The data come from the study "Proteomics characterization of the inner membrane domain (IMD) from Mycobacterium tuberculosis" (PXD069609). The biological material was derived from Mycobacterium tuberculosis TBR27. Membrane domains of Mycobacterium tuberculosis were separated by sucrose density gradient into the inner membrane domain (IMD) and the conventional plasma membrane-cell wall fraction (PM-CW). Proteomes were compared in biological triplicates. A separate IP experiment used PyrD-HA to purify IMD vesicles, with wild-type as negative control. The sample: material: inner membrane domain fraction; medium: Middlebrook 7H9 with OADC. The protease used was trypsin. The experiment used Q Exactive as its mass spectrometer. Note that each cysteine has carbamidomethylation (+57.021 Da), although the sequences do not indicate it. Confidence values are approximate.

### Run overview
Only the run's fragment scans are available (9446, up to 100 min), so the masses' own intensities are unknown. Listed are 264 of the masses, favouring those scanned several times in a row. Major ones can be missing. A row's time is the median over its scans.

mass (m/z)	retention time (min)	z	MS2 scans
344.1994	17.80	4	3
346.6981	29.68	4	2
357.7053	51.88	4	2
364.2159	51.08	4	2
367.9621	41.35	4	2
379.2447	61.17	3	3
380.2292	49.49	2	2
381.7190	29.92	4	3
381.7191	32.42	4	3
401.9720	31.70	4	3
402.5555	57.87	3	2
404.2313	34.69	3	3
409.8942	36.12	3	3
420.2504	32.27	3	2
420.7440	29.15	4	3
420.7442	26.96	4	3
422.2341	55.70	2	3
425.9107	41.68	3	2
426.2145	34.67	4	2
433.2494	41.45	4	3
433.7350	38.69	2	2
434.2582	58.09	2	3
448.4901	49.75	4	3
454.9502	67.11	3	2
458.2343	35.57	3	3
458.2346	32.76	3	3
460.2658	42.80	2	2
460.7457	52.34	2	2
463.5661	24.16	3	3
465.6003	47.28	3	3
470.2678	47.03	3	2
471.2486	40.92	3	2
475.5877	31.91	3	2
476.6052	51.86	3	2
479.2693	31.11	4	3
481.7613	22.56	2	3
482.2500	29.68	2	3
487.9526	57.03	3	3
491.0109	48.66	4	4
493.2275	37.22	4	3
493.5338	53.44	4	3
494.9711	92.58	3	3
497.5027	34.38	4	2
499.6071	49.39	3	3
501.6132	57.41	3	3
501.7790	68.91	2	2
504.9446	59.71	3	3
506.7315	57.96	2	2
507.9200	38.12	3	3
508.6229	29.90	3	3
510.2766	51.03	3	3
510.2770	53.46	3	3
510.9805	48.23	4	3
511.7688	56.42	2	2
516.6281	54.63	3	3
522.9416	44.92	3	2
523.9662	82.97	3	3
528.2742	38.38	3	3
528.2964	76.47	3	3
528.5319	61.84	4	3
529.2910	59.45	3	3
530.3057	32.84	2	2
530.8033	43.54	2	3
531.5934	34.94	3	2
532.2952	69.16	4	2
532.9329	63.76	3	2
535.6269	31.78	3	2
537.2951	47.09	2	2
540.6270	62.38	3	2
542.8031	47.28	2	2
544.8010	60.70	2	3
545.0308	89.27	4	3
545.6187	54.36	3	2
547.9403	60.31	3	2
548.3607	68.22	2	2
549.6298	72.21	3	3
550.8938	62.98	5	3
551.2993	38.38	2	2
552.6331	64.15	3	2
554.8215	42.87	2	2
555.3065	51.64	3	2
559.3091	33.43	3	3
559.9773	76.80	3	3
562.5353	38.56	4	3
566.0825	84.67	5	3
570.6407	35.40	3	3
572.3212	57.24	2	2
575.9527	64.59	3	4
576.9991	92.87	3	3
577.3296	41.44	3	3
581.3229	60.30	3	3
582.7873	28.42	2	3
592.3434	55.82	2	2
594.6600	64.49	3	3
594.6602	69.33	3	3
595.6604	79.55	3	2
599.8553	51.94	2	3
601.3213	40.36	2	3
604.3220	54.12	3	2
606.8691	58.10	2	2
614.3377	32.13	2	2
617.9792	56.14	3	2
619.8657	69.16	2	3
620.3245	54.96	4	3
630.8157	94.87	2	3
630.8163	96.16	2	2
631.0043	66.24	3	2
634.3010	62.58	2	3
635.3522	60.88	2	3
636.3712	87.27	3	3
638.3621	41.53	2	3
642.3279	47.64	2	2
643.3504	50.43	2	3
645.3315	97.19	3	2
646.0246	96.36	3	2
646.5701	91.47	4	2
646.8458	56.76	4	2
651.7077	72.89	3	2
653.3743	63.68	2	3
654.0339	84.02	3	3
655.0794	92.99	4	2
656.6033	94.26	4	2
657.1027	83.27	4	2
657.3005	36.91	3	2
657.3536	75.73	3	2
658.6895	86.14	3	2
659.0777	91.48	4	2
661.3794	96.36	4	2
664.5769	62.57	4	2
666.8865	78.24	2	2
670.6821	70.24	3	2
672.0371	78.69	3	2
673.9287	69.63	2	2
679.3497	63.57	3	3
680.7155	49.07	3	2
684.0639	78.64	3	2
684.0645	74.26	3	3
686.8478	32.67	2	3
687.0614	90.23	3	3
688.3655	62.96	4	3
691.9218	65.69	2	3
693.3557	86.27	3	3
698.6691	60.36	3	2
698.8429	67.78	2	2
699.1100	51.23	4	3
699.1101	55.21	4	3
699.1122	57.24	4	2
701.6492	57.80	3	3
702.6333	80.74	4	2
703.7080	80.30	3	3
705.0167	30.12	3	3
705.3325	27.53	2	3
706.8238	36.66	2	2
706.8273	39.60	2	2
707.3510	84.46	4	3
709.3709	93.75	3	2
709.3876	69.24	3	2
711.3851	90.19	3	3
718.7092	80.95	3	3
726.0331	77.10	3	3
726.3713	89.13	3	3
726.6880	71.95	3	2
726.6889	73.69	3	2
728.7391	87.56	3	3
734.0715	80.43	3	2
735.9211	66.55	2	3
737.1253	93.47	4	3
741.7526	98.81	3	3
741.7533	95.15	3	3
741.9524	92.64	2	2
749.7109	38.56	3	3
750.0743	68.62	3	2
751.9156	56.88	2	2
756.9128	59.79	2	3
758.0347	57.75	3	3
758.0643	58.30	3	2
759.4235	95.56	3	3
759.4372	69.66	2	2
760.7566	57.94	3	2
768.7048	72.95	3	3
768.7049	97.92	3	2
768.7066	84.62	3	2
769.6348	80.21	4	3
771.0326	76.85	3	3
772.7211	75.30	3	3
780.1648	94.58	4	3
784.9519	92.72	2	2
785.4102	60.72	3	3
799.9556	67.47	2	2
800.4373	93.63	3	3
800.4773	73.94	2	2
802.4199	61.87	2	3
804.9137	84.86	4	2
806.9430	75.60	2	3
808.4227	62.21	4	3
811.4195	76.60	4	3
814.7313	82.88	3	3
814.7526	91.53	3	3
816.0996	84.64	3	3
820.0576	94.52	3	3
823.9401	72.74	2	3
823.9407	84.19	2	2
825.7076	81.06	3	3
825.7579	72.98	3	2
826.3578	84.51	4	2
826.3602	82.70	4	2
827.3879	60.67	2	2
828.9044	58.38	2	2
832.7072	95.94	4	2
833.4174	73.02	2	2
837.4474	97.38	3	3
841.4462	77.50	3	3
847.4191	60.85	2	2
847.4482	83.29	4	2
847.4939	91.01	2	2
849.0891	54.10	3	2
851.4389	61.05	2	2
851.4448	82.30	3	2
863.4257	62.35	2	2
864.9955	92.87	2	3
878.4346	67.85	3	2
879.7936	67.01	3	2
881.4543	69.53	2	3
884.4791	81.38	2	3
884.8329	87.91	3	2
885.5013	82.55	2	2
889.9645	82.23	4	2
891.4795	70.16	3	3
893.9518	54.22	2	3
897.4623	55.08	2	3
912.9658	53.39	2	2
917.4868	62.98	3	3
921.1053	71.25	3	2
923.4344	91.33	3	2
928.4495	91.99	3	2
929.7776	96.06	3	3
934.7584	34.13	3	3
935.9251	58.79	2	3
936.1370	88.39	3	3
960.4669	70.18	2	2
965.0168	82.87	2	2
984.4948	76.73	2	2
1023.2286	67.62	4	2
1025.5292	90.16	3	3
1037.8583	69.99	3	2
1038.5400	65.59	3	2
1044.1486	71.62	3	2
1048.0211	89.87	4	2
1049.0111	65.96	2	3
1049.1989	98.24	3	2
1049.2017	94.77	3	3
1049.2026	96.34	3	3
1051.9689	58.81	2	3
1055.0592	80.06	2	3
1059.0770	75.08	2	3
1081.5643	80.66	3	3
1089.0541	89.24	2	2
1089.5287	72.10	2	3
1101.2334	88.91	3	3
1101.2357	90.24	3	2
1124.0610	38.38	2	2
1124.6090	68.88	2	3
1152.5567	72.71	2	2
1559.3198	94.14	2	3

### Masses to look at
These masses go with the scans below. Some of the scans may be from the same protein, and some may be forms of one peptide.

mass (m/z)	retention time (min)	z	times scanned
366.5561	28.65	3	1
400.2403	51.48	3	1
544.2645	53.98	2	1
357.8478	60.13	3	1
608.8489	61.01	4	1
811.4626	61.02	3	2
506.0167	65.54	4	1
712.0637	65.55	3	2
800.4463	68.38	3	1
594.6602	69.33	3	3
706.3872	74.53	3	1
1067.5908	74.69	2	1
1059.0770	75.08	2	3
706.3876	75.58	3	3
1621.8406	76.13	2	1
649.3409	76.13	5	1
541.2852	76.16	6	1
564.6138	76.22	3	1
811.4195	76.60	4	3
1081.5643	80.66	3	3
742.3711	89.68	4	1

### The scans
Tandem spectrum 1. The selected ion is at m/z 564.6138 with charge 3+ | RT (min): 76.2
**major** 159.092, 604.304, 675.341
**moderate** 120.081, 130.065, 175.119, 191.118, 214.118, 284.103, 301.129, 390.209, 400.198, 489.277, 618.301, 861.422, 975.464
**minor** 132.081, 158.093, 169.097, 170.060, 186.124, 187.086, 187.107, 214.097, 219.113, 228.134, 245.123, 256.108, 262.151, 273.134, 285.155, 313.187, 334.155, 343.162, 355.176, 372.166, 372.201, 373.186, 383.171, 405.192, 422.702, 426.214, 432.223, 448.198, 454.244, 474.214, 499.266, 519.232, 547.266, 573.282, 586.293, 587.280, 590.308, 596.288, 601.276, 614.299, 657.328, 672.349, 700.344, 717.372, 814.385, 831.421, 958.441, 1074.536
What it could be:
- AFWNVVNWADVQSR: 0.99
Matched peaks:
| m/z | ion |
|---|---|
| 120.081 | Imm-F |
| 158.093 | y1-NH3 |
| 159.092 | Imm-W |
| 175.119 | y1 |
| 186.124 | NV-CO internal |
| 191.118 | a2 |
| 214.118 | NV internal |
| 219.113 | b2 |
| 228.134 | VQ internal |
| 245.123 | y2-NH3 |
| 262.151 | y2 |
| 273.134 | WN-CO internal |
| 301.129 | WN internal |
| 313.187 | NVV internal |
| 334.155 | FW internal |
| 343.162 | DVQ internal |
| 372.166 | NWA internal |
| 372.201 | y3-H2O |
| 373.186 | y3-NH3 |
| 390.209 | y3 |
| 400.198 | WNV internal |
| 405.192 | b3 |
| 422.702 | y7-NH3++ |
| 448.198 | FWN internal |
| 489.277 | y4 |
| 499.266 | WNVV internal |
| 519.232 | b4 |
| 547.266 | FWNV internal |
| 586.293 | y5-H2O |
| 587.280 | y5-NH3 |
| 590.308 | a5 |
| 601.276 | b5-NH3 |
| 604.304 | y5 |
| 618.301 | b5 |
| 657.328 | y6-H2O |
| 675.341 | y6 |
| 700.344 | b6-NH3 |
| 717.372 | b6 |
| 814.385 | b7-NH3 |
| 831.421 | b7 |
| 861.422 | y7 |
| 958.441 | y8-NH3 |
| 975.464 | y8 |
| 1074.536 | y9 |

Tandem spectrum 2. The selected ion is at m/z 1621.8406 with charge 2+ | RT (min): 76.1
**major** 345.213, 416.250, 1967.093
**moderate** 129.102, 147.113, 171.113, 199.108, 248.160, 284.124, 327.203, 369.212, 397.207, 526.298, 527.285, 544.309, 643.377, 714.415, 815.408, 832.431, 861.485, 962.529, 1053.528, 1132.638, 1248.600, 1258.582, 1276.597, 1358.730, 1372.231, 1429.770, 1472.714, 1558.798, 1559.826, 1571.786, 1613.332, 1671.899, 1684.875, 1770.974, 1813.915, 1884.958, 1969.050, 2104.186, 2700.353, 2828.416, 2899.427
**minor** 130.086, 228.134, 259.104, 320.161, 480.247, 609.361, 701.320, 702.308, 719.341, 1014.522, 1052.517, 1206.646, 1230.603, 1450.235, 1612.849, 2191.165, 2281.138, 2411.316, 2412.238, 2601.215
What it could be:
- GSNLEFALGYSHPVVIEAPEGITFAVQAPTK: 0.99
Matched peaks:
| m/z | ion |
|---|---|
| 129.102 | y1-H2O |
| 130.086 | y1-NH3 |
| 147.113 | y1 |
| 171.113 | LG internal |
| 199.108 | PT internal |
| 228.134 | NL internal |
| 248.160 | y2 |
| 259.104 | b3 |
| 284.124 | PEG internal |
| 320.161 | TFA internal |
| 327.203 | y3-H2O |
| 345.213 | y3 |
| 397.207 | PEGI internal |
| 416.250 | y4 |
| 526.298 | y5-H2O |
| 527.285 | y5-NH3 |
| 544.309 | y5 |
| 609.361 | PVVIEA internal |
| 643.377 | y6 |
| 701.320 | b7-H2O |
| 702.308 | b7-NH3 |
| 714.415 | y7 |
| 719.341 | b7 |
| 832.431 | b8 |
| 861.485 | y8 |
| 962.529 | y9 |
| 1052.517 | b10 |
| 1132.638 | y11 |
| 1248.600 | a12 |
| 1258.582 | b12-H2O |
| 1276.597 | b12 |
| 1358.730 | y13 |
| 1429.770 | y14 |
| 1472.714 | b14 |
| 1558.798 | y15 |
| 1559.826 | y15 isotope |
| 1571.786 | b15 |
| 1612.849 | p-H2O++ |
| 1613.332 | p-NH3++ |
| 1671.899 | y16 |
| 1684.875 | b16 |
| 1770.974 | y17 |
| 1813.915 | b17 |
| 1884.958 | b18 |
| 1967.093 | y19 |
| 2191.165 | y21 |
| 2281.138 | b22 |

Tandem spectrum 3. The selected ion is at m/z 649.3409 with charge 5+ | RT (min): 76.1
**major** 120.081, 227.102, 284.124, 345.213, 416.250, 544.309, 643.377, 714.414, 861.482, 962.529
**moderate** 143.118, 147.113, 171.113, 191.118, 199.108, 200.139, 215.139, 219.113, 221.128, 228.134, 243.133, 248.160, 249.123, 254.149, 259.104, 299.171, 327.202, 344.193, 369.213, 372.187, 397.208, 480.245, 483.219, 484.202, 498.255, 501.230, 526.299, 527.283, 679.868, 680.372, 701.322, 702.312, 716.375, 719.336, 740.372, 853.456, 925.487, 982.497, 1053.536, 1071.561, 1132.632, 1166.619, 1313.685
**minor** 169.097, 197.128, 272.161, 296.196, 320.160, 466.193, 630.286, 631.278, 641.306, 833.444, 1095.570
Same neutral mass as scan 2, at another charge and at about the same time. The peaks in common include that scan's y3, y4, y5, y6, y7, y8, y9 and y11.
What it could be:
- GSNLEFALGYSHPVVIEAPEGITFAVQAPTK: 0.99
Matched peaks:
| m/z | ion |
|---|---|
| 120.081 | Imm-F |
| 143.118 | LG-CO internal |
| 147.113 | y1 |
| 169.097 | AP internal |
| 171.113 | LG internal |
| 191.118 | FA-CO internal |
| 197.128 | PV internal |
| 199.108 | PT internal |
| 200.139 | NL-CO internal |
| 215.139 | IT internal |
| 219.113 | FA internal |
| 221.128 | TF-CO internal |
| 227.102 | PE internal |
| 228.134 | NL internal |
| 243.133 | LE internal |
| 248.160 | y2 |
| 249.123 | TF internal |
| 254.149 | GIT-H2O internal |
| 259.104 | b3 |
| 272.161 | GIT internal |
| 284.124 | PEG internal |
| 296.196 | PVV internal |
| 299.171 | AVQ internal |
| 320.160 | TFA internal |
| 327.202 | y3-H2O |
| 344.193 | a4 |
| 345.213 | y3 |
| 372.187 | b4 |
| 397.208 | PEGI internal |
| 416.250 | y4 |
| 483.219 | b5-H2O |
| 484.202 | b5-NH3 |
| 498.255 | PEGIT internal |
| 501.230 | b5 |
| 526.299 | y5-H2O |
| 527.283 | y5-NH3 |
| 544.309 | y5 |
| 630.286 | b6-H2O |
| 631.278 | b6-NH3 |
| 643.377 | y6 |
| 679.868 | y13++ |
| 680.372 | y13++ isotope |
| 701.322 | b7-H2O |
| 702.312 | b7-NH3 |
| 714.414 | y7 |
| 719.336 | b7 |
| 861.482 | y8 |
| 962.529 | y9 |
| 982.497 | b19-H2O++ |
| 1132.632 | y11 |

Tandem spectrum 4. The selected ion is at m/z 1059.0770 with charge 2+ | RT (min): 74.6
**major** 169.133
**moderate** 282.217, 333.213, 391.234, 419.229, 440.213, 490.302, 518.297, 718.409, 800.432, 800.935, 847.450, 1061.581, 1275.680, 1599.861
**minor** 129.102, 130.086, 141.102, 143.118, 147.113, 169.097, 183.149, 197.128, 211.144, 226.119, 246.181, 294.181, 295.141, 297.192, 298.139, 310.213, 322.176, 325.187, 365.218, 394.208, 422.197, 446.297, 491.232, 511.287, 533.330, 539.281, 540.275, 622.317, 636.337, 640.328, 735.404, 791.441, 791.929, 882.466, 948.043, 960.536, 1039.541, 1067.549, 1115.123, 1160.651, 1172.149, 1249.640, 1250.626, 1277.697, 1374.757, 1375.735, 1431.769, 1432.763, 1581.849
What it could be:
- [-17.0265]-QPIPVPAGVDVTIEGQSISVK: 0.99
Matched peaks:
| m/z | ion |
|---|---|
| 129.102 | y1-H2O |
| 130.086 | y1-NH3 |
| 147.113 | y1 |
| 226.119 | PAG internal |
| 246.181 | y2 |
| 294.181 | a3 |
| 310.213 | IPV internal |
| 322.176 | b3 |
| 325.187 | VPAG internal |
| 333.213 | y3 |
| 365.218 | PVPA internal |
| 391.234 | a4 |
| 419.229 | b4 |
| 440.213 | PAGVD internal |
| 446.297 | y4 |
| 490.302 | a5 |
| 518.297 | b5 |
| 533.330 | y5 |
| 539.281 | PAGVDV internal |
| 718.409 | y7 |
| 800.432 | y16++ |
| 800.935 | y16++ isotope |
| 847.450 | y8 |
| 960.536 | y9 |
| 1039.541 | b11-NH3 |
| 1061.581 | y10 |
| 1160.651 | y11 |
| 1275.680 | y12 |
| 1374.757 | y13 |
| 1431.769 | y14 |
| 1432.763 | y14 isotope |
| 1581.849 | y16-H2O |
| 1599.861 | y16 |

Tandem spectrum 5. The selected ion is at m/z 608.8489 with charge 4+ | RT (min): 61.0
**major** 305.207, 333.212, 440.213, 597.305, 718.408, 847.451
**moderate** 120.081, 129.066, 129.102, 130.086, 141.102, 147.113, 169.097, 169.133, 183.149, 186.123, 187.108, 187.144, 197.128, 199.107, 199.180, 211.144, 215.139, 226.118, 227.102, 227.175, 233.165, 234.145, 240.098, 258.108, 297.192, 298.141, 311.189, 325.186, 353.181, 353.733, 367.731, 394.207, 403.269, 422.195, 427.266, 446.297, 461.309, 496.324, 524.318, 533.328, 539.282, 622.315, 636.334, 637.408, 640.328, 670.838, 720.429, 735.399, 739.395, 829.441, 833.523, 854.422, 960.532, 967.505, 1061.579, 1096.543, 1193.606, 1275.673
Compared with scan 4, the neutral mass is about 315.23 Da heavier. Recurring here: scan 4's y3, y4, y5, y7, y8, y9, y10 and y12. Shifted by that mass: scan 4's b3 to 637.408 (b6 here), b5 to 833.523 (b8 here).
What it could be:
- IGKQPIPVPAGVDVTIEGQSISVK: 0.99
Matched peaks:
| m/z | ion |
|---|---|
| 129.102 | y1-H2O |
| 130.086 | y1-NH3 |
| 141.102 | b3-H2O++ |
| 147.113 | y1 |
| 215.139 | y4-NH3++ |
| 226.118 | PAG internal |
| 325.186 | VPAG internal |
| 333.212 | y3 |
| 367.731 | b7++ |
| 427.266 | b4 |
| 440.213 | PAGVD internal |
| 446.297 | y4 |
| 496.324 | a5 |
| 524.318 | b5 |
| 533.328 | y5 |
| 539.282 | PAGVDV internal |
| 637.408 | b6 |
| 718.408 | y7 |
| 829.441 | y8-H2O |
| 833.523 | b8 |
| 847.451 | y8 |
| 960.532 | y9 |
| 1061.579 | y10 |
| 1275.673 | y12 |

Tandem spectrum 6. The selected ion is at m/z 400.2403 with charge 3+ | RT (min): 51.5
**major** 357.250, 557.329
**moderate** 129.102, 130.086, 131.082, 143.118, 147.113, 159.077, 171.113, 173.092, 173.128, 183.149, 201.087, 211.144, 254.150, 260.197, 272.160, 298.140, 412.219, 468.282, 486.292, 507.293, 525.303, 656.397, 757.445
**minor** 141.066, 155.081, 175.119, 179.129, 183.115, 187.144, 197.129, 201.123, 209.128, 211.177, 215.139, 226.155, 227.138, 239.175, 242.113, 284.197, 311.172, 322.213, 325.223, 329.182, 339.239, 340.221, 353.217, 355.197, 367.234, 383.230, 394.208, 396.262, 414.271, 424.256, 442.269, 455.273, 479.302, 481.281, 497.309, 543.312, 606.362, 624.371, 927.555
What it could be:
- GTLGLTVAEPIK: 0.99
Matched peaks:
| m/z | ion |
|---|---|
| 129.102 | y1-H2O |
| 130.086 | y1-NH3 |
| 131.082 | a2 |
| 141.066 | b2-H2O |
| 143.118 | LG-CO internal |
| 147.113 | y1 |
| 159.077 | b2 |
| 171.113 | LG internal |
| 173.092 | AE-CO internal |
| 173.128 | TV-CO internal |
| 179.129 | y3++ |
| 183.115 | TV-H2O internal |
| 183.149 | PI-CO internal |
| 187.144 | TL-CO internal |
| 197.129 | TL-H2O internal |
| 201.087 | AE internal |
| 201.123 | TV internal |
| 211.144 | PI internal |
| 215.139 | TL internal |
| 254.150 | b3-H2O |
| 260.197 | y2 |
| 272.160 | b3 |
| 284.197 | LGL internal |
| 298.140 | AEP internal |
| 311.172 | b4-H2O |
| 329.182 | b4 |
| 339.239 | y3-H2O |
| 340.221 | y3-NH3 |
| 357.250 | y3 |
| 414.271 | a5 |
| 424.256 | b5-H2O |
| 442.269 | b5 |
| 455.273 | y9-H2O++ |
| 468.282 | y4-H2O |
| 486.292 | y4 |
| 525.303 | b6-H2O |
| 543.312 | b6 |
| 557.329 | y5 |
| 624.371 | b7-H2O |
| 656.397 | y6 |
| 757.445 | y7 |
| 927.555 | y9 |

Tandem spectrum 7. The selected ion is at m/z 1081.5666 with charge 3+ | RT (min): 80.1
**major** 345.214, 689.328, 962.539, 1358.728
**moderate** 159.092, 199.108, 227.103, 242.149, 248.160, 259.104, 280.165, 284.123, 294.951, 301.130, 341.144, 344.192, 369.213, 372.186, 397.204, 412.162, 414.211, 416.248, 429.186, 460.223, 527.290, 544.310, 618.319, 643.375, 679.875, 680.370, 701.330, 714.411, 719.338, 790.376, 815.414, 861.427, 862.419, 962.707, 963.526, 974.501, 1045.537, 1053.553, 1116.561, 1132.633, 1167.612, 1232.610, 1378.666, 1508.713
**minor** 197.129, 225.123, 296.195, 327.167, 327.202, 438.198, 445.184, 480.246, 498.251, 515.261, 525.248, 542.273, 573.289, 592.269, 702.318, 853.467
The same neutral mass as scan 3, at another charge, but 4 min later. Shared peaks include scan 3's y3, y4, y5, y6, y7, y9, y11 and y13++.
What it could be:
- GSNLEFALGYSHPVVIEAPEGITFAVQAPTK: 0.90
Matched peaks:
| m/z | ion |
|---|---|
| 248.160 | y2 |
| 259.104 | b3 |
| 284.123 | PEG internal |
| 296.195 | PVV internal |
| 327.202 | y3-H2O |
| 344.192 | a4 |
| 345.214 | y3 |
| 372.186 | b4 |
| 397.204 | PEGI internal |
| 416.248 | y4 |
| 445.184 | GYSH internal |
| 498.251 | PEGIT internal |
| 527.290 | y5-NH3 |
| 544.310 | y5 |
| 643.375 | y6 |
| 679.875 | y13++ |
| 701.330 | b7-H2O |
| 702.318 | b7-NH3 |
| 714.411 | y7 |
| 719.338 | b7 |
| 962.539 | y9 |
| 963.526 | y9 isotope |
| 1132.633 | y11 |
| 1358.728 | y13 |
Apparently also in the isolation window: IQGGWLEFDAAIATPDQMAK, 2+, precursor 1081.53. Ions: b2 242.149, b5 542.273, y5 592.269, y6 689.328, y7 790.376, y9 974.501, y10 1045.537, y11 1116.561, y13 1378.666

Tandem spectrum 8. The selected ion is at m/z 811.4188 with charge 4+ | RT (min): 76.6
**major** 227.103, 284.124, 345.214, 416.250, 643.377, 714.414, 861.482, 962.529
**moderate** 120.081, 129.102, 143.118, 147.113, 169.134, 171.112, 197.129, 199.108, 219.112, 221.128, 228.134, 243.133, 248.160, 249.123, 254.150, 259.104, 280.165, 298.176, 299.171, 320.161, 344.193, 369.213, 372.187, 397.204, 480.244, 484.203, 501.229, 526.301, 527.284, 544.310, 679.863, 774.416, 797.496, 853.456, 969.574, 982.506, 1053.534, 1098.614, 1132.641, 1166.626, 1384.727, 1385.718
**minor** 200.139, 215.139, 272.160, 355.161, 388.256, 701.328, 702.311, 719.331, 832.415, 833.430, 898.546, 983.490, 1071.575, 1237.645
Same neutral mass as scan 2, in a different charge state and at about the same time. Shared peaks include that scan's y3, y4, y5, y6, y7, y8, y9 and y11.
What it could be:
- GSNLEFALGYSHPVVIEAPEGITFAVQAPTK: 0.90
Matched peaks:
| m/z | ion |
|---|---|
| 120.081 | Imm-F |
| 129.102 | y1-H2O |
| 143.118 | LG-CO internal |
| 147.113 | y1 |
| 169.134 | PV-CO internal |
| 171.112 | LG internal |
| 197.129 | PV internal |
| 199.108 | PT internal |
| 200.139 | NL-CO internal |
| 215.139 | IT internal |
| 219.112 | FA internal |
| 221.128 | TF-CO internal |
| 227.103 | PE internal |
| 228.134 | NL internal |
| 243.133 | LE internal |
| 248.160 | y2 |
| 249.123 | TF internal |
| 254.150 | GIT-H2O internal |
| 259.104 | b3 |
| 272.160 | GIT internal |
| 284.124 | PEG internal |
| 299.171 | AVQ internal |
| 320.161 | TFA internal |
| 344.193 | a4 |
| 345.214 | y3 |
| 355.161 | b4-NH3 |
| 372.187 | b4 |
| 397.204 | PEGI internal |
| 416.250 | y4 |
| 484.203 | b5-NH3 |
| 501.229 | b5 |
| 526.301 | y5-H2O |
| 527.284 | y5-NH3 |
| 544.310 | y5 |
| 643.377 | y6 |
| 679.863 | y13++ |
| 701.328 | b7-H2O |
| 702.311 | b7-NH3 |
| 714.414 | y7 |
| 719.331 | b7 |
| 832.415 | b8 |
| 833.430 | b8 isotope |
| 861.482 | y8 |
| 962.529 | y9 |
| 982.506 | b19-H2O++ |
| 1132.641 | y11 |

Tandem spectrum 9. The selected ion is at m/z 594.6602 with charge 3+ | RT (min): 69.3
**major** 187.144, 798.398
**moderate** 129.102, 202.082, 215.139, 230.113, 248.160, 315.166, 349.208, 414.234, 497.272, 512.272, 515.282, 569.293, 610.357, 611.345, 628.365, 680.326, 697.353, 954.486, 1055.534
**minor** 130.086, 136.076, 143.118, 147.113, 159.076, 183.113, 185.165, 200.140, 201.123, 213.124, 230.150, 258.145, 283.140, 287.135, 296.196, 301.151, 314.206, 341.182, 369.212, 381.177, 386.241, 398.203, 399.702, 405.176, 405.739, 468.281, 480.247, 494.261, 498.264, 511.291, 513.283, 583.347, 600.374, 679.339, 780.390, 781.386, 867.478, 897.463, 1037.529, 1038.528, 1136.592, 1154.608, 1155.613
What it could be:
- TLVSNLVTGVTQGYTTK: 0.99
Matched peaks:
| m/z | ion |
|---|---|
| 129.102 | y1-H2O |
| 130.086 | y1-NH3 |
| 136.076 | Imm-Y |
| 147.113 | y1 |
| 159.076 | TG internal |
| 183.113 | VT-H2O internal |
| 187.144 | a2 |
| 201.123 | VT internal |
| 202.082 | SN internal |
| 215.139 | b2 |
| 230.113 | TQ internal |
| 230.150 | y2-H2O |
| 248.160 | y2 |
| 258.145 | VTG internal |
| 283.140 | VSN-H2O internal |
| 287.135 | TQG internal |
| 296.196 | b3-H2O |
| 301.151 | VSN internal |
| 314.206 | b3 |
| 315.166 | SNL internal |
| 349.208 | y3 |
| 399.702 | y7++ |
| 414.234 | LVSN internal |
| 494.261 | y4-H2O |
| 497.272 | b5-H2O |
| 512.272 | y4 |
| 513.283 | y4 isotope |
| 515.282 | b5 |
| 569.293 | y5 |
| 600.374 | a6 |
| 610.357 | b6-H2O |
| 611.345 | b6-NH3 |
| 628.365 | b6 |
| 679.339 | y6-H2O |
| 680.326 | y6-NH3 |
| 697.353 | y6 |
| 780.390 | y7-H2O |
| 798.398 | y7 |
| 897.463 | y8 |
| 954.486 | y9 |
| 1037.529 | y10-H2O |
| 1038.528 | y10-H2O isotope |
| 1055.534 | y10 |
| 1136.592 | y11-H2O |
| 1154.608 | y11 |
| 1155.613 | y11 isotope |

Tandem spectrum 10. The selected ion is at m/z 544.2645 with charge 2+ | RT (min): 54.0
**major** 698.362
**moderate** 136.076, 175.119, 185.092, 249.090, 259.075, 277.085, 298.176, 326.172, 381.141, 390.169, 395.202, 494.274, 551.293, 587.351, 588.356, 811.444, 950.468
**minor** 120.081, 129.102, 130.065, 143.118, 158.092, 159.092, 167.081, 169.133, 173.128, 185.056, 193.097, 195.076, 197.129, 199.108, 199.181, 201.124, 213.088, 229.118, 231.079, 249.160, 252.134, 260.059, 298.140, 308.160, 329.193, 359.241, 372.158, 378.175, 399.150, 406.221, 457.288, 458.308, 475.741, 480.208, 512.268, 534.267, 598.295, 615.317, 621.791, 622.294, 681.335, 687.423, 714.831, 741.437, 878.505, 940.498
What it could be:
- M[+15.9949]EIFGVGYR: 0.99
Matched peaks:
| m/z | ion |
|---|---|
| 120.081 | Imm-F |
| 136.076 | Imm-Y |
| 158.092 | y1-NH3 |
| 175.119 | y1 |
| 213.088 | b2-CH4SO |
| 249.090 | a2 |
| 259.075 | b2-H2O |
| 277.085 | b2 |
| 326.172 | b3-CH4SO |
| 372.158 | b3-H2O |
| 378.175 | y3-NH3 |
| 390.169 | b3 |
| 395.202 | y3 |
| 494.274 | y4 |
| 512.268 | p-CH4SO++ |
| 534.267 | y5-NH3 |
| 551.293 | y5 |
| 681.335 | y6-NH3 |
| 698.362 | y6 |
| 811.444 | y7 |

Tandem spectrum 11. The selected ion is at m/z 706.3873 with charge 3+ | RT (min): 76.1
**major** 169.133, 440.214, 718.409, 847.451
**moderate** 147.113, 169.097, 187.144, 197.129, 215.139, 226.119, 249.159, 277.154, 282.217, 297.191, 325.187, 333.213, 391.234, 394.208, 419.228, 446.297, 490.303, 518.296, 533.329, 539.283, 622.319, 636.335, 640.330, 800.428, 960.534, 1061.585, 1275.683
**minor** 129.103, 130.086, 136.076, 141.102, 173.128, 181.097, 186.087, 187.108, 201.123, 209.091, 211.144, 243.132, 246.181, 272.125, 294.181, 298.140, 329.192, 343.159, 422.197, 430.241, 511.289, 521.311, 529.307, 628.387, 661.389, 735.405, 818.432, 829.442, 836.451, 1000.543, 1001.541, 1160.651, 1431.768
The same neutral mass as scan 4, in a different charge state, but 2 min later. Shared peaks include that scan's y7, y8, y9, y10, y11, y12, y14 and y16++.
What it could be:
- [-17.0265]-QPIPVPAGVDVTIEGQSISVK: 0.99
Matched peaks:
| m/z | ion |
|---|---|
| 129.103 | y1-H2O |
| 130.086 | y1-NH3 |
| 141.102 | PA-CO internal |
| 147.113 | y1 |
| 169.097 | PA internal |
| 169.133 | PV-CO internal |
| 173.128 | VT-CO internal |
| 181.097 | a2 |
| 186.087 | GQ internal |
| 187.108 | SV internal |
| 197.129 | PV internal |
| 201.123 | VT internal |
| 209.091 | b2 |
| 211.144 | PI internal |
| 215.139 | y4-NH3++ |
| 226.119 | PAG internal |
| 243.132 | IE internal |
| 246.181 | y2 |
| 272.125 | GVD internal |
| 294.181 | a3 |
| 325.187 | VPAG internal |
| 333.213 | y3 |
| 343.159 | AGVD internal |
| 391.234 | a4 |
| 419.228 | b4 |
| 440.214 | PAGVD internal |
| 446.297 | y4 |
| 490.303 | a5 |
| 518.296 | b5 |
| 521.311 | PVPAGV internal |
| 533.329 | y5 |
| 539.283 | PAGVDV internal |
| 661.389 | y6 |
| 718.409 | y7 |
| 800.428 | y16++ |
| 829.442 | y8-H2O |
| 847.451 | y8 |
| 960.534 | y9 |
| 1061.585 | y10 |
| 1160.651 | y11 |
| 1275.683 | y12 |
| 1431.768 | y14 |

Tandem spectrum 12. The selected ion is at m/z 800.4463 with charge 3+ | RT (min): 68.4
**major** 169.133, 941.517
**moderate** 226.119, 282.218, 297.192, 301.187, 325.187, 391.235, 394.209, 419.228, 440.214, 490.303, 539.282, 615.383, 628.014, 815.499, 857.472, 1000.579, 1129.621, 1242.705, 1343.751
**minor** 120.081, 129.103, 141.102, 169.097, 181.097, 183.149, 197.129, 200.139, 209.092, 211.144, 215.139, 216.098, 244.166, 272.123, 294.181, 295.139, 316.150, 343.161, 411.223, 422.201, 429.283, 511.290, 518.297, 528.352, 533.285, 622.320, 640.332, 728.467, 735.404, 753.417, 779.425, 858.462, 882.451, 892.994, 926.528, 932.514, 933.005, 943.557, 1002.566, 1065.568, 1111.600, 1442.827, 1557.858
Against scan 11, the neutral mass is about 282.18 Da heavier. Recurring here: scan 11's b2, b4 and b5. Moved by the same mass: that scan's y1 to 429.283 (y4 here), y2 to 528.352 (y5 here), y3 to 615.383 (y6 here), y4 to 728.467 (y7 here), y5 to 815.499 (y8 here).
What it could be:
- [-17.0265]-QPIPVPAGVDVTIEGQSISVKGPK: 0.99
Matched peaks:
| m/z | ion |
|---|---|
| 129.103 | y1-H2O |
| 141.102 | PA-CO internal |
| 169.097 | PA internal |
| 169.133 | PV-CO internal |
| 181.097 | a2 |
| 183.149 | PI-CO internal |
| 197.129 | PV internal |
| 209.092 | b2 |
| 211.144 | PI internal |
| 215.139 | TI internal |
| 216.098 | QS internal |
| 226.119 | PAG internal |
| 244.166 | y2 |
| 272.123 | GVD internal |
| 294.181 | a3 |
| 301.187 | y3 |
| 316.150 | DVT internal |
| 325.187 | VPAG internal |
| 343.161 | AGVD internal |
| 391.235 | a4 |
| 419.228 | b4 |
| 429.283 | y4 |
| 440.214 | PAGVD internal |
| 490.303 | a5 |
| 518.297 | b5 |
| 528.352 | y5 |
| 539.282 | PAGVDV internal |
| 615.383 | y6 |
| 728.467 | y7 |
| 779.425 | y15++ |
| 815.499 | y8 |
| 857.472 | y17++ |
| 892.994 | y18++ |
| 926.528 | y9-NH3 |
| 932.514 | y19-H2O++ |
| 933.005 | y19-NH3++ |
| 941.517 | y19++ |
| 943.557 | y9 |
| 1000.579 | y10 |
| 1129.621 | y11 |
| 1242.705 | y12 |
| 1343.751 | y13 |
| 1442.827 | y14 |
| 1557.858 | y15 |

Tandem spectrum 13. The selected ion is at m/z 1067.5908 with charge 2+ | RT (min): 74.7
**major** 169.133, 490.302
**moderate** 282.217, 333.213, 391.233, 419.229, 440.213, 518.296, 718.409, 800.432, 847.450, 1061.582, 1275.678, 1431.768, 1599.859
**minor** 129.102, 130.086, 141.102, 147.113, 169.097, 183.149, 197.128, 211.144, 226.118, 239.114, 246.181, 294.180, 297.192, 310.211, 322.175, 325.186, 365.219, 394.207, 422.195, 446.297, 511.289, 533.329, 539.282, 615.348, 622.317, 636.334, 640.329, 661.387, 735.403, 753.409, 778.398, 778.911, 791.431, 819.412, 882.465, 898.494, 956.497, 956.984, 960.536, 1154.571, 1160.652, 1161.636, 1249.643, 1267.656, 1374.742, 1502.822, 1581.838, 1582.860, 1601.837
Against scan 11, this peptide measures about 17.03 Da heavier. Shared peaks include scan 11's y7, y8, y9, y10, y11, y12, y14 and y16++. Moved by the same mass: that scan's b2 to 226.118.
What it could be:
- QPIPVPAGVDVTIEGQSISVK: 0.99
Matched peaks:
| m/z | ion |
|---|---|
| 129.102 | y1-H2O |
| 130.086 | y1-NH3 |
| 141.102 | PA-CO internal |
| 147.113 | y1 |
| 169.097 | PA internal |
| 169.133 | PV-CO internal |
| 183.149 | PI-CO internal |
| 197.128 | PV internal |
| 211.144 | PI internal |
| 226.118 | b2 |
| 246.181 | y2 |
| 294.180 | PVP internal |
| 310.211 | IPV internal |
| 322.175 | b3-NH3 |
| 325.186 | VPAG internal |
| 333.213 | y3 |
| 365.219 | PVPA internal |
| 419.229 | b4-NH3 |
| 440.213 | PAGVD internal |
| 446.297 | y4 |
| 518.296 | b5-NH3 |
| 533.329 | y5 |
| 539.282 | PAGVDV internal |
| 615.348 | b6-NH3 |
| 661.387 | y6 |
| 718.409 | y7 |
| 791.431 | y16-H2O++ |
| 800.432 | y16++ |
| 847.450 | y8 |
| 898.494 | y18++ |
| 960.536 | y9 |
| 1061.582 | y10 |
| 1160.652 | y11 |
| 1161.636 | y11 isotope |
| 1275.678 | y12 |
| 1374.742 | y13 |
| 1431.768 | y14 |
| 1581.838 | y16-H2O |
| 1582.860 | y16-H2O isotope |
| 1599.859 | y16 |

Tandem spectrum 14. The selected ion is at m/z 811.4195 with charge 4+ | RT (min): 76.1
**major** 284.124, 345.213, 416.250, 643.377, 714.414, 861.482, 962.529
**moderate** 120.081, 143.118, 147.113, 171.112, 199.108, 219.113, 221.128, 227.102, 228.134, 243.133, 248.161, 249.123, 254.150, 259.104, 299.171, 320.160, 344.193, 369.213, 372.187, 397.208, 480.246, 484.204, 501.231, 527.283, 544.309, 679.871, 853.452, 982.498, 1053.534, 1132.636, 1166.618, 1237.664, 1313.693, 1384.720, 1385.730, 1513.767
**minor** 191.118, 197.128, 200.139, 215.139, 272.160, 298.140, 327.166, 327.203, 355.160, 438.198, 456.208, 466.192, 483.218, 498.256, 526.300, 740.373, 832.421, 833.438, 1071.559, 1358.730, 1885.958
Same precursor as scan 8. Recurring here: scan 8's y4, y5, y6, y7, y8, y9, y11 and y13++.
What it could be:
- GSNLEFALGYSHPVVIEAPEGITFAVQAPTK: 0.99
Matched peaks:
| m/z | ion |
|---|---|
| 120.081 | Imm-F |
| 143.118 | LG-CO internal |
| 147.113 | y1 |
| 171.112 | LG internal |
| 191.118 | FA-CO internal |
| 197.128 | PV internal |
| 199.108 | PT internal |
| 200.139 | NL-CO internal |
| 215.139 | IT internal |
| 219.113 | FA internal |
| 221.128 | TF-CO internal |
| 227.102 | PE internal |
| 228.134 | NL internal |
| 243.133 | LE internal |
| 248.161 | y2 |
| 249.123 | TF internal |
| 254.150 | GIT-H2O internal |
| 259.104 | b3 |
| 272.160 | GIT internal |
| 284.124 | PEG internal |
| 298.140 | EAP internal |
| 299.171 | AVQ internal |
| 320.160 | TFA internal |
| 327.203 | y3-H2O |
| 344.193 | a4 |
| 345.213 | y3 |
| 355.160 | b4-NH3 |
| 372.187 | b4 |
| 397.208 | PEGI internal |
| 416.250 | y4 |
| 483.218 | b5-H2O |
| 484.204 | b5-NH3 |
| 498.256 | PEGIT internal |
| 501.231 | b5 |
| 526.300 | y5-H2O |
| 527.283 | y5-NH3 |
| 544.309 | y5 |
| 643.377 | y6 |
| 679.871 | y13++ |
| 714.414 | y7 |
| 832.421 | b8 |
| 833.438 | b8 isotope |
| 861.482 | y8 |
| 962.529 | y9 |
| 982.498 | b19-H2O++ |
| 1132.636 | y11 |
| 1358.730 | y13 |

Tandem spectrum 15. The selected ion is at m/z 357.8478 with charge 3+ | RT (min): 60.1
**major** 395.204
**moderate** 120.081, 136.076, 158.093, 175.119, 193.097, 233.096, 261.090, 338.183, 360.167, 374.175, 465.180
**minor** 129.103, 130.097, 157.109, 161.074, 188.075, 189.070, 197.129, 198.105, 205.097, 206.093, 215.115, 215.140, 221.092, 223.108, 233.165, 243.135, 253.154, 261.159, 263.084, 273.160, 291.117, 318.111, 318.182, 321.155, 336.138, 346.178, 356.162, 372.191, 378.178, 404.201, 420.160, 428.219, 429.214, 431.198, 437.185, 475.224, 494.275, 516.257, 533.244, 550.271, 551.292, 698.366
Relative to scan 10, the neutral mass is about 15.99 Da lighter. Recurring here: that scan's y1, y3, y4, y5 and y6. Shifted by that mass: scan 10's b2 to 261.090, b3 to 374.175.
What it could be:
- MEIFGVGYR: 0.99
Matched peaks:
| m/z | ion |
|---|---|
| 120.081 | Imm-F |
| 136.076 | Imm-Y |
| 157.109 | y1-H2O |
| 158.093 | y1-NH3 |
| 175.119 | y1 |
| 193.097 | GY-CO internal |
| 198.105 | y3++ |
| 205.097 | FG internal |
| 215.140 | EI-CO internal |
| 221.092 | GY internal |
| 233.096 | a2 |
| 233.165 | IF-CO internal |
| 243.135 | EI internal |
| 261.090 | b2 |
| 261.159 | IF internal |
| 318.182 | IFG internal |
| 321.155 | y2-NH3 |
| 338.183 | y2 |
| 346.178 | a3 |
| 356.162 | b3-H2O |
| 374.175 | b3 |
| 378.178 | y3-NH3 |
| 395.204 | y3 |
| 494.275 | y4 |
| 551.292 | y5 |
| 698.366 | y6 |

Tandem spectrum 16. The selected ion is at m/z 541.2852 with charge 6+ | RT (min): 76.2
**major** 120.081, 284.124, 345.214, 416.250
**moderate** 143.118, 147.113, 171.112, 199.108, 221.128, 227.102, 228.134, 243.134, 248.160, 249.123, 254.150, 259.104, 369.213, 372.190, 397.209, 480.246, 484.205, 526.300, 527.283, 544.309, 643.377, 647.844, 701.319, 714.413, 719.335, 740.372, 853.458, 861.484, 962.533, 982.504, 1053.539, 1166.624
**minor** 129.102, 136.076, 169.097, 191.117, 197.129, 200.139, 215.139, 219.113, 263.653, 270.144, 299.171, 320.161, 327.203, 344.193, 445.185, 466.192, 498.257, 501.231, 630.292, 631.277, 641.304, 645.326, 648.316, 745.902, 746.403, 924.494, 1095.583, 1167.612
The same neutral mass as scan 3, in a different charge state and at about the same time. Shared peaks include scan 3's y2, y3, y4, y5, y6, y7, y8 and y9.
What it could be:
- GSNLEFALGYSHPVVIEAPEGITFAVQAPTK: 0.90
Matched peaks:
| m/z | ion |
|---|---|
| 120.081 | Imm-F |
| 129.102 | y1-H2O |
| 136.076 | Imm-Y |
| 143.118 | LG-CO internal |
| 147.113 | y1 |
| 169.097 | AP internal |
| 171.112 | LG internal |
| 191.117 | FA-CO internal |
| 197.129 | PV internal |
| 199.108 | PT internal |
| 200.139 | NL-CO internal |
| 215.139 | IT internal |
| 219.113 | FA internal |
| 221.128 | TF-CO internal |
| 227.102 | PE internal |
| 228.134 | NL internal |
| 243.134 | LE internal |
| 248.160 | y2 |
| 249.123 | TF internal |
| 259.104 | b3 |
| 263.653 | y5-H2O++ |
| 270.144 | APT internal |
| 284.124 | PEG internal |
| 299.171 | AVQ internal |
| 320.161 | TFA internal |
| 327.203 | y3-H2O |
| 344.193 | a4 |
| 345.214 | y3 |
| 372.190 | b4 |
| 397.209 | PEGI internal |
| 416.250 | y4 |
| 445.185 | GYSH internal |
| 484.205 | b5-NH3 |
| 498.257 | PEGIT internal |
| 501.231 | b5 |
| 526.300 | y5-H2O |
| 527.283 | y5-NH3 |
| 544.309 | y5 |
| 630.292 | b6-H2O |
| 631.277 | b6-NH3 |
| 643.377 | y6 |
| 645.326 | PEGITF internal |
| 701.319 | b7-H2O |
| 714.413 | y7 |
| 719.335 | b7 |
| 861.484 | y8 |
| 962.533 | y9 |
| 982.504 | b19-H2O++ |

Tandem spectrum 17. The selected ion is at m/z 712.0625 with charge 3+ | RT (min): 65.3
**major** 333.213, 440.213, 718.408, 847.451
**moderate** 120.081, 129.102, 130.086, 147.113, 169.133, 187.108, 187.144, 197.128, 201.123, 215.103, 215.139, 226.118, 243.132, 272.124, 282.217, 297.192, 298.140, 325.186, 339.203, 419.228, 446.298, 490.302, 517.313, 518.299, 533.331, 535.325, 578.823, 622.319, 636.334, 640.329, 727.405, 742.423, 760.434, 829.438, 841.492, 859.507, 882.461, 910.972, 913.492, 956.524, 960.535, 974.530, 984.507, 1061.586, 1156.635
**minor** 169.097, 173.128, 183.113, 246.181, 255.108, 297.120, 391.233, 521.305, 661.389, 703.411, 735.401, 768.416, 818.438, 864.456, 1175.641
Same neutral mass as scan 13, at another charge, but 9 min earlier. Shared peaks include scan 13's y3, y4, y5, y6, y7, y8, y9 and y10.
What it could be:
- QPIPVPAGVDVTIEGQSISVK: 0.99
Matched peaks:
| m/z | ion |
|---|---|
| 129.102 | y1-H2O |
| 130.086 | y1-NH3 |
| 147.113 | y1 |
| 169.097 | PA internal |
| 169.133 | PV-CO internal |
| 173.128 | VT-CO internal |
| 183.113 | VT-H2O internal |
| 187.108 | SV internal |
| 197.128 | PV internal |
| 201.123 | VT internal |
| 215.103 | VD internal |
| 215.139 | y4-NH3++ |
| 226.118 | b2 |
| 243.132 | IE internal |
| 246.181 | y2 |
| 272.124 | GVD internal |
| 325.186 | VPAG internal |
| 333.213 | y3 |
| 339.203 | b3 |
| 419.228 | b4-NH3 |
| 440.213 | PAGVD internal |
| 446.298 | y4 |
| 517.313 | b5-H2O |
| 518.299 | b5-NH3 |
| 521.305 | PVPAGV internal |
| 533.331 | y5 |
| 535.325 | b5 |
| 661.389 | y6 |
| 703.411 | b7 |
| 718.408 | y7 |
| 742.423 | b8-H2O |
| 760.434 | b8 |
| 829.438 | y8-H2O |
| 841.492 | b9-H2O |
| 847.451 | y8 |
| 859.507 | b9 |
| 956.524 | b10-H2O |
| 960.535 | y9 |
| 974.530 | b10 |
| 1061.586 | y10 |
| 1156.635 | b12-H2O |

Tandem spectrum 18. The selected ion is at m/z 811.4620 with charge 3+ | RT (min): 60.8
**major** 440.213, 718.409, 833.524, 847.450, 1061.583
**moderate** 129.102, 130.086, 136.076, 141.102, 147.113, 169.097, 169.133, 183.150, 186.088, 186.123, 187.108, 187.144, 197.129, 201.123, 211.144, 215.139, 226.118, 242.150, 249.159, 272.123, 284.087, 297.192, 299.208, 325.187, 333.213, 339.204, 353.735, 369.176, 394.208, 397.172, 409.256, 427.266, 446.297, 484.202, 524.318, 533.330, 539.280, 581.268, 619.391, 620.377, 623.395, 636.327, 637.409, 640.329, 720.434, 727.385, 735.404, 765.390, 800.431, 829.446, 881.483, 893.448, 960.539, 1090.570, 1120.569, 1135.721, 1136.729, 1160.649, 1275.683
Same neutral mass as scan 5, at another charge and at about the same time. Recurring here: that scan's y3, y4, y5, y7, y8, y9, y10 and y12.
What it could be:
- IGKQPIPVPAGVDVTIEGQSISVK: 0.99
Matched peaks:
| m/z | ion |
|---|---|
| 129.102 | y1-H2O |
| 130.086 | y1-NH3 |
| 141.102 | b3-H2O++ |
| 147.113 | y1 |
| 169.097 | PA internal |
| 169.133 | PV-CO internal |
| 183.150 | PI-CO internal |
| 186.088 | GQ internal |
| 186.123 | GK internal |
| 187.108 | SV internal |
| 197.129 | PV internal |
| 201.123 | VT internal |
| 211.144 | PI internal |
| 215.139 | y4-NH3++ |
| 226.118 | QP internal |
| 272.123 | GVD internal |
| 299.208 | b3 |
| 325.187 | VPAG internal |
| 333.213 | y3 |
| 339.204 | QPI internal |
| 409.256 | b4-H2O |
| 427.266 | b4 |
| 440.213 | PAGVD internal |
| 446.297 | y4 |
| 524.318 | b5 |
| 533.330 | y5 |
| 539.280 | PAGVDV internal |
| 619.391 | b6-H2O |
| 620.377 | b6-NH3 |
| 637.409 | b6 |
| 718.409 | y7 |
| 800.431 | y16++ |
| 829.446 | y8-H2O |
| 833.524 | b8 |
| 847.450 | y8 |
| 960.539 | y9 |
| 1061.583 | y10 |
| 1160.649 | y11 |
| 1275.683 | y12 |

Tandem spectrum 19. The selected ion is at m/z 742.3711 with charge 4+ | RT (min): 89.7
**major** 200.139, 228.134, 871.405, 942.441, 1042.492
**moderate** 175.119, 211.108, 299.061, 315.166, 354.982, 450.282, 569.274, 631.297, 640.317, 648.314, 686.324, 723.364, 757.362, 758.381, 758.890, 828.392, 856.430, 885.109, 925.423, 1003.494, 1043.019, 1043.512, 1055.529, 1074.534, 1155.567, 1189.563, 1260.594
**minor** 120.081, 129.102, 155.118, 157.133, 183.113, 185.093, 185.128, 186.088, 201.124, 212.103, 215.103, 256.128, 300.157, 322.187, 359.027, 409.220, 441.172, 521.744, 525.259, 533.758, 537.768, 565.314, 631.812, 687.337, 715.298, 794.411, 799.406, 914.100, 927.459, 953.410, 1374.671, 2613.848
What it could be:
- NLSPNGGDKPTGELAAAIADAFGSFDKFR: 0.99
Matched peaks:
| m/z | ion |
|---|---|
| 120.081 | Imm-F |
| 157.133 | LA-CO internal |
| 175.119 | y1 |
| 183.113 | LS-H2O internal |
| 185.093 | SP internal |
| 185.128 | LA internal |
| 200.139 | a2 |
| 201.124 | LS internal |
| 211.108 | b2-NH3 |
| 212.103 | PN internal |
| 228.134 | b2 |
| 256.128 | PTG internal |
| 300.157 | GEL internal |
| 315.166 | b3 |
| 322.187 | y2 |
| 441.172 | PNGGD internal |
| 450.282 | y3 |
| 537.768 | y9++ |
| 565.314 | y4 |
| 569.274 | PNGGDK internal |
| 687.337 | y12++ |
| 758.381 | y14++ |
| 758.890 | y14++ isotope |
| 799.406 | y6 |
| 856.430 | y7 |
| 1003.494 | y8 |
| 1074.534 | y9 |
| 1155.567 | y22-NH3++ |
| 1189.563 | y10 |
| 1260.594 | y11 |

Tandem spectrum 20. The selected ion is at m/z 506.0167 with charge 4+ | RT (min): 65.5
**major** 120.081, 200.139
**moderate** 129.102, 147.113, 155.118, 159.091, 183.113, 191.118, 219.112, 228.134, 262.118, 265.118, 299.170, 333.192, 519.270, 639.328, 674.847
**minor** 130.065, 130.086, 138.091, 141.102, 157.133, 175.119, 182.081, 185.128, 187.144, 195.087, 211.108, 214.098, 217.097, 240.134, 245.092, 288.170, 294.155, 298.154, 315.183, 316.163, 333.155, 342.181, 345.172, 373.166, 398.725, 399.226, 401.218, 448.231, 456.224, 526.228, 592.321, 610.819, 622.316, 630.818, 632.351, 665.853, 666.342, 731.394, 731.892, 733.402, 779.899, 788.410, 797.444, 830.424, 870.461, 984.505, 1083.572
What it could be:
- NLAFNLAGHVNHTIWWK: 0.99
Matched peaks:
| m/z | ion |
|---|---|
| 120.081 | Imm-F |
| 129.102 | y1-H2O |
| 130.086 | y1-NH3 |
| 147.113 | y1 |
| 157.133 | LA-CO internal |
| 159.091 | Imm-W |
| 185.128 | LA internal |
| 191.118 | AF-CO internal |
| 195.087 | GH internal |
| 200.139 | a2 |
| 211.108 | b2-NH3 |
| 219.112 | AF internal |
| 228.134 | b2 |
| 262.118 | FN internal |
| 294.155 | GHV internal |
| 299.170 | b3 |
| 315.183 | y2-H2O |
| 316.163 | y2-NH3 |
| 333.155 | AFN internal |
| 333.192 | y2 |
| 345.172 | WW-CO internal |
| 373.166 | WW internal |
| 401.218 | TIW internal |
| 519.270 | y3 |
| 610.819 | y9++ |
| 630.818 | y10-NH3++ |
| 632.351 | y4 |
| 639.328 | y10++ |
| 674.847 | y11++ |
| 731.394 | y12++ |
| 731.892 | y12++ isotope |
| 733.402 | y5 |
| 779.899 | y13-NH3++ |
| 788.410 | y13++ |
| 870.461 | y6 |
| 984.505 | y7 |
| 1083.572 | y8 |

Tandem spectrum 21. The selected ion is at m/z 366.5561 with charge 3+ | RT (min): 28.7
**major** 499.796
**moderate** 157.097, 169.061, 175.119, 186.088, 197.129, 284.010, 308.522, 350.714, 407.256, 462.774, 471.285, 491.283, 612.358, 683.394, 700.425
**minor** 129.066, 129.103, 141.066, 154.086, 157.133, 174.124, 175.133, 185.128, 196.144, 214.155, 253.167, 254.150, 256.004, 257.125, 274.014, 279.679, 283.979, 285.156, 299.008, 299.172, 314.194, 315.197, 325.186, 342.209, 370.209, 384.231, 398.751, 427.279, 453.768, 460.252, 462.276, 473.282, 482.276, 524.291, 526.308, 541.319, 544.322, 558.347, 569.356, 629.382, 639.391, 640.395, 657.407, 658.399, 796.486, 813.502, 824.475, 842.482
What it could be:
- VGQIAANIRR: 0.99
Matched peaks:
| m/z | ion |
|---|---|
| 129.103 | a2 |
| 157.097 | b2 |
| 157.133 | IA-CO internal |
| 175.119 | y1 |
| 185.128 | IA internal |
| 186.088 | GQ internal |
| 257.125 | AAN internal |
| 279.679 | y4++ |
| 285.156 | b3 |
| 299.172 | GQI internal |
| 314.194 | y2-NH3 |
| 315.197 | y5++ |
| 350.714 | y6++ |
| 370.209 | GQIA internal |
| 384.231 | NIR internal |
| 407.256 | y7++ |
| 427.279 | y3-NH3 |
| 462.276 | b9++ |
| 462.774 | y8-NH3++ |
| 471.285 | y8++ |
| 491.283 | y9-NH3++ |
| 499.796 | y9++ |
| 541.319 | y4-NH3 |
| 558.347 | y4 |
| 612.358 | y5-NH3 |
| 629.382 | y5 |
| 683.394 | y6-NH3 |
| 700.425 | y6 |
| 796.486 | y7-NH3 |
| 813.502 | y7 |

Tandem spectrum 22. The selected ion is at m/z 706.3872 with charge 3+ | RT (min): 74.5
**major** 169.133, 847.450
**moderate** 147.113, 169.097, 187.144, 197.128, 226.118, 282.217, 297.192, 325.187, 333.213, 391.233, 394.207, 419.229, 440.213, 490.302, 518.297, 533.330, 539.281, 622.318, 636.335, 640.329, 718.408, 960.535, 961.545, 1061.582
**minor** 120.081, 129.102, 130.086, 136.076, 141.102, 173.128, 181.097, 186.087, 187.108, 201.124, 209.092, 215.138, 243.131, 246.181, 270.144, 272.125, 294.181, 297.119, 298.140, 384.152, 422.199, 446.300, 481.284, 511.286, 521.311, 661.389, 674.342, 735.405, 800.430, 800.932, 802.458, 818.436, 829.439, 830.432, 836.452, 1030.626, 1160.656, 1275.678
Same precursor as scan 11, but 2 min earlier. Shared peaks include scan 11's y6, y7, y8, y9, y10, y11, y12 and y16++.
What it could be:
- [-17.0265]-QPIPVPAGVDVTIEGQSISVK: 0.99
Matched peaks:
| m/z | ion |
|---|---|
| 129.102 | y1-H2O |
| 130.086 | y1-NH3 |
| 147.113 | y1 |
| 181.097 | a2 |
| 209.092 | b2 |
| 215.138 | y4-NH3++ |
| 226.118 | PAG internal |
| 246.181 | y2 |
| 272.125 | GVD internal |
| 294.181 | a3 |
| 325.187 | VPAG internal |
| 333.213 | y3 |
| 391.233 | a4 |
| 419.229 | b4 |
| 440.213 | PAGVD internal |
| 446.300 | y4 |
| 490.302 | a5 |
| 518.297 | b5 |
| 521.311 | PVPAGV internal |
| 533.330 | y5 |
| 539.281 | PAGVDV internal |
| 661.389 | y6 |
| 718.408 | y7 |
| 800.430 | y16++ |
| 800.932 | y16++ isotope |
| 829.439 | y8-H2O |
| 830.432 | y8-NH3 |
| 847.450 | y8 |
| 960.535 | y9 |
| 961.545 | y9 isotope |
| 1061.582 | y10 |
| 1160.656 | y11 |
| 1275.678 | y12 |

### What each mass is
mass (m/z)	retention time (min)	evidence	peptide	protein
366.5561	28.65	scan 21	VGQIAANIRR	rplF
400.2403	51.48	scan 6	GTLGLTVAEPIK	rplF
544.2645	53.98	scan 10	M[+15.9949]EIFGVGYR	rplF
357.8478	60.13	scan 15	MEIFGVGYR	rplF
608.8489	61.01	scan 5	IGKQPIPVPAGVDVTIEGQSISVK	rplF
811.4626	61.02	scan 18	IGKQPIPVPAGVDVTIEGQSISVK	rplF
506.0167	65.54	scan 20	NLAFNLAGHVNHTIWWK	sodB
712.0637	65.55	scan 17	QPIPVPAGVDVTIEGQSISVK	rplF
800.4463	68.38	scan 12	[-17.0265]-QPIPVPAGVDVTIEGQSISVKGPK	rplF
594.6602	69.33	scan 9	TLVSNLVTGVTQGYTTK	rplF
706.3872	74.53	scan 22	[-17.0265]-QPIPVPAGVDVTIEGQSISVK	rplF
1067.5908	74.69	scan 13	QPIPVPAGVDVTIEGQSISVK	rplF
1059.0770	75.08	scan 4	[-17.0265]-QPIPVPAGVDVTIEGQSISVK	rplF
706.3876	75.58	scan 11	[-17.0265]-QPIPVPAGVDVTIEGQSISVK	rplF
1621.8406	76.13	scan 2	GSNLEFALGYSHPVVIEAPEGITFAVQAPTK	rplF
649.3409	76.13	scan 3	GSNLEFALGYSHPVVIEAPEGITFAVQAPTK	rplF
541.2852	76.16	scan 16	GSNLEFALGYSHPVVIEAPEGITFAVQAPTK	rplF
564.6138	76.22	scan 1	AFWNVVNWADVQSR	sodB
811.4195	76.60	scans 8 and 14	GSNLEFALGYSHPVVIEAPEGITFAVQAPTK	rplF
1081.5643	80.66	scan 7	GSNLEFALGYSHPVVIEAPEGITFAVQAPTK	rplF
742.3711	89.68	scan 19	NLSPNGGDKPTGELAAAIADAFGSFDKFR	sodB

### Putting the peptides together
- Scans 1, 19 and 20: 3 peptides of Superoxide dismutase [Fe] (sodB, P9WGE7). These scans cover residues 65-110 and 180-193 of its 207 residues.
- Scans 2, 3, 4, 5, 6, 7, 8, 9, 10, 11, 12, 13, 14, 15, 16, 17, 18, 21 and 22: 8 peptides of Large ribosomal subunit protein uL6 (rplF, P9WH81). These scans cover residues 4-42, 71-96, 101-131 and 142-151 of its 179 residues.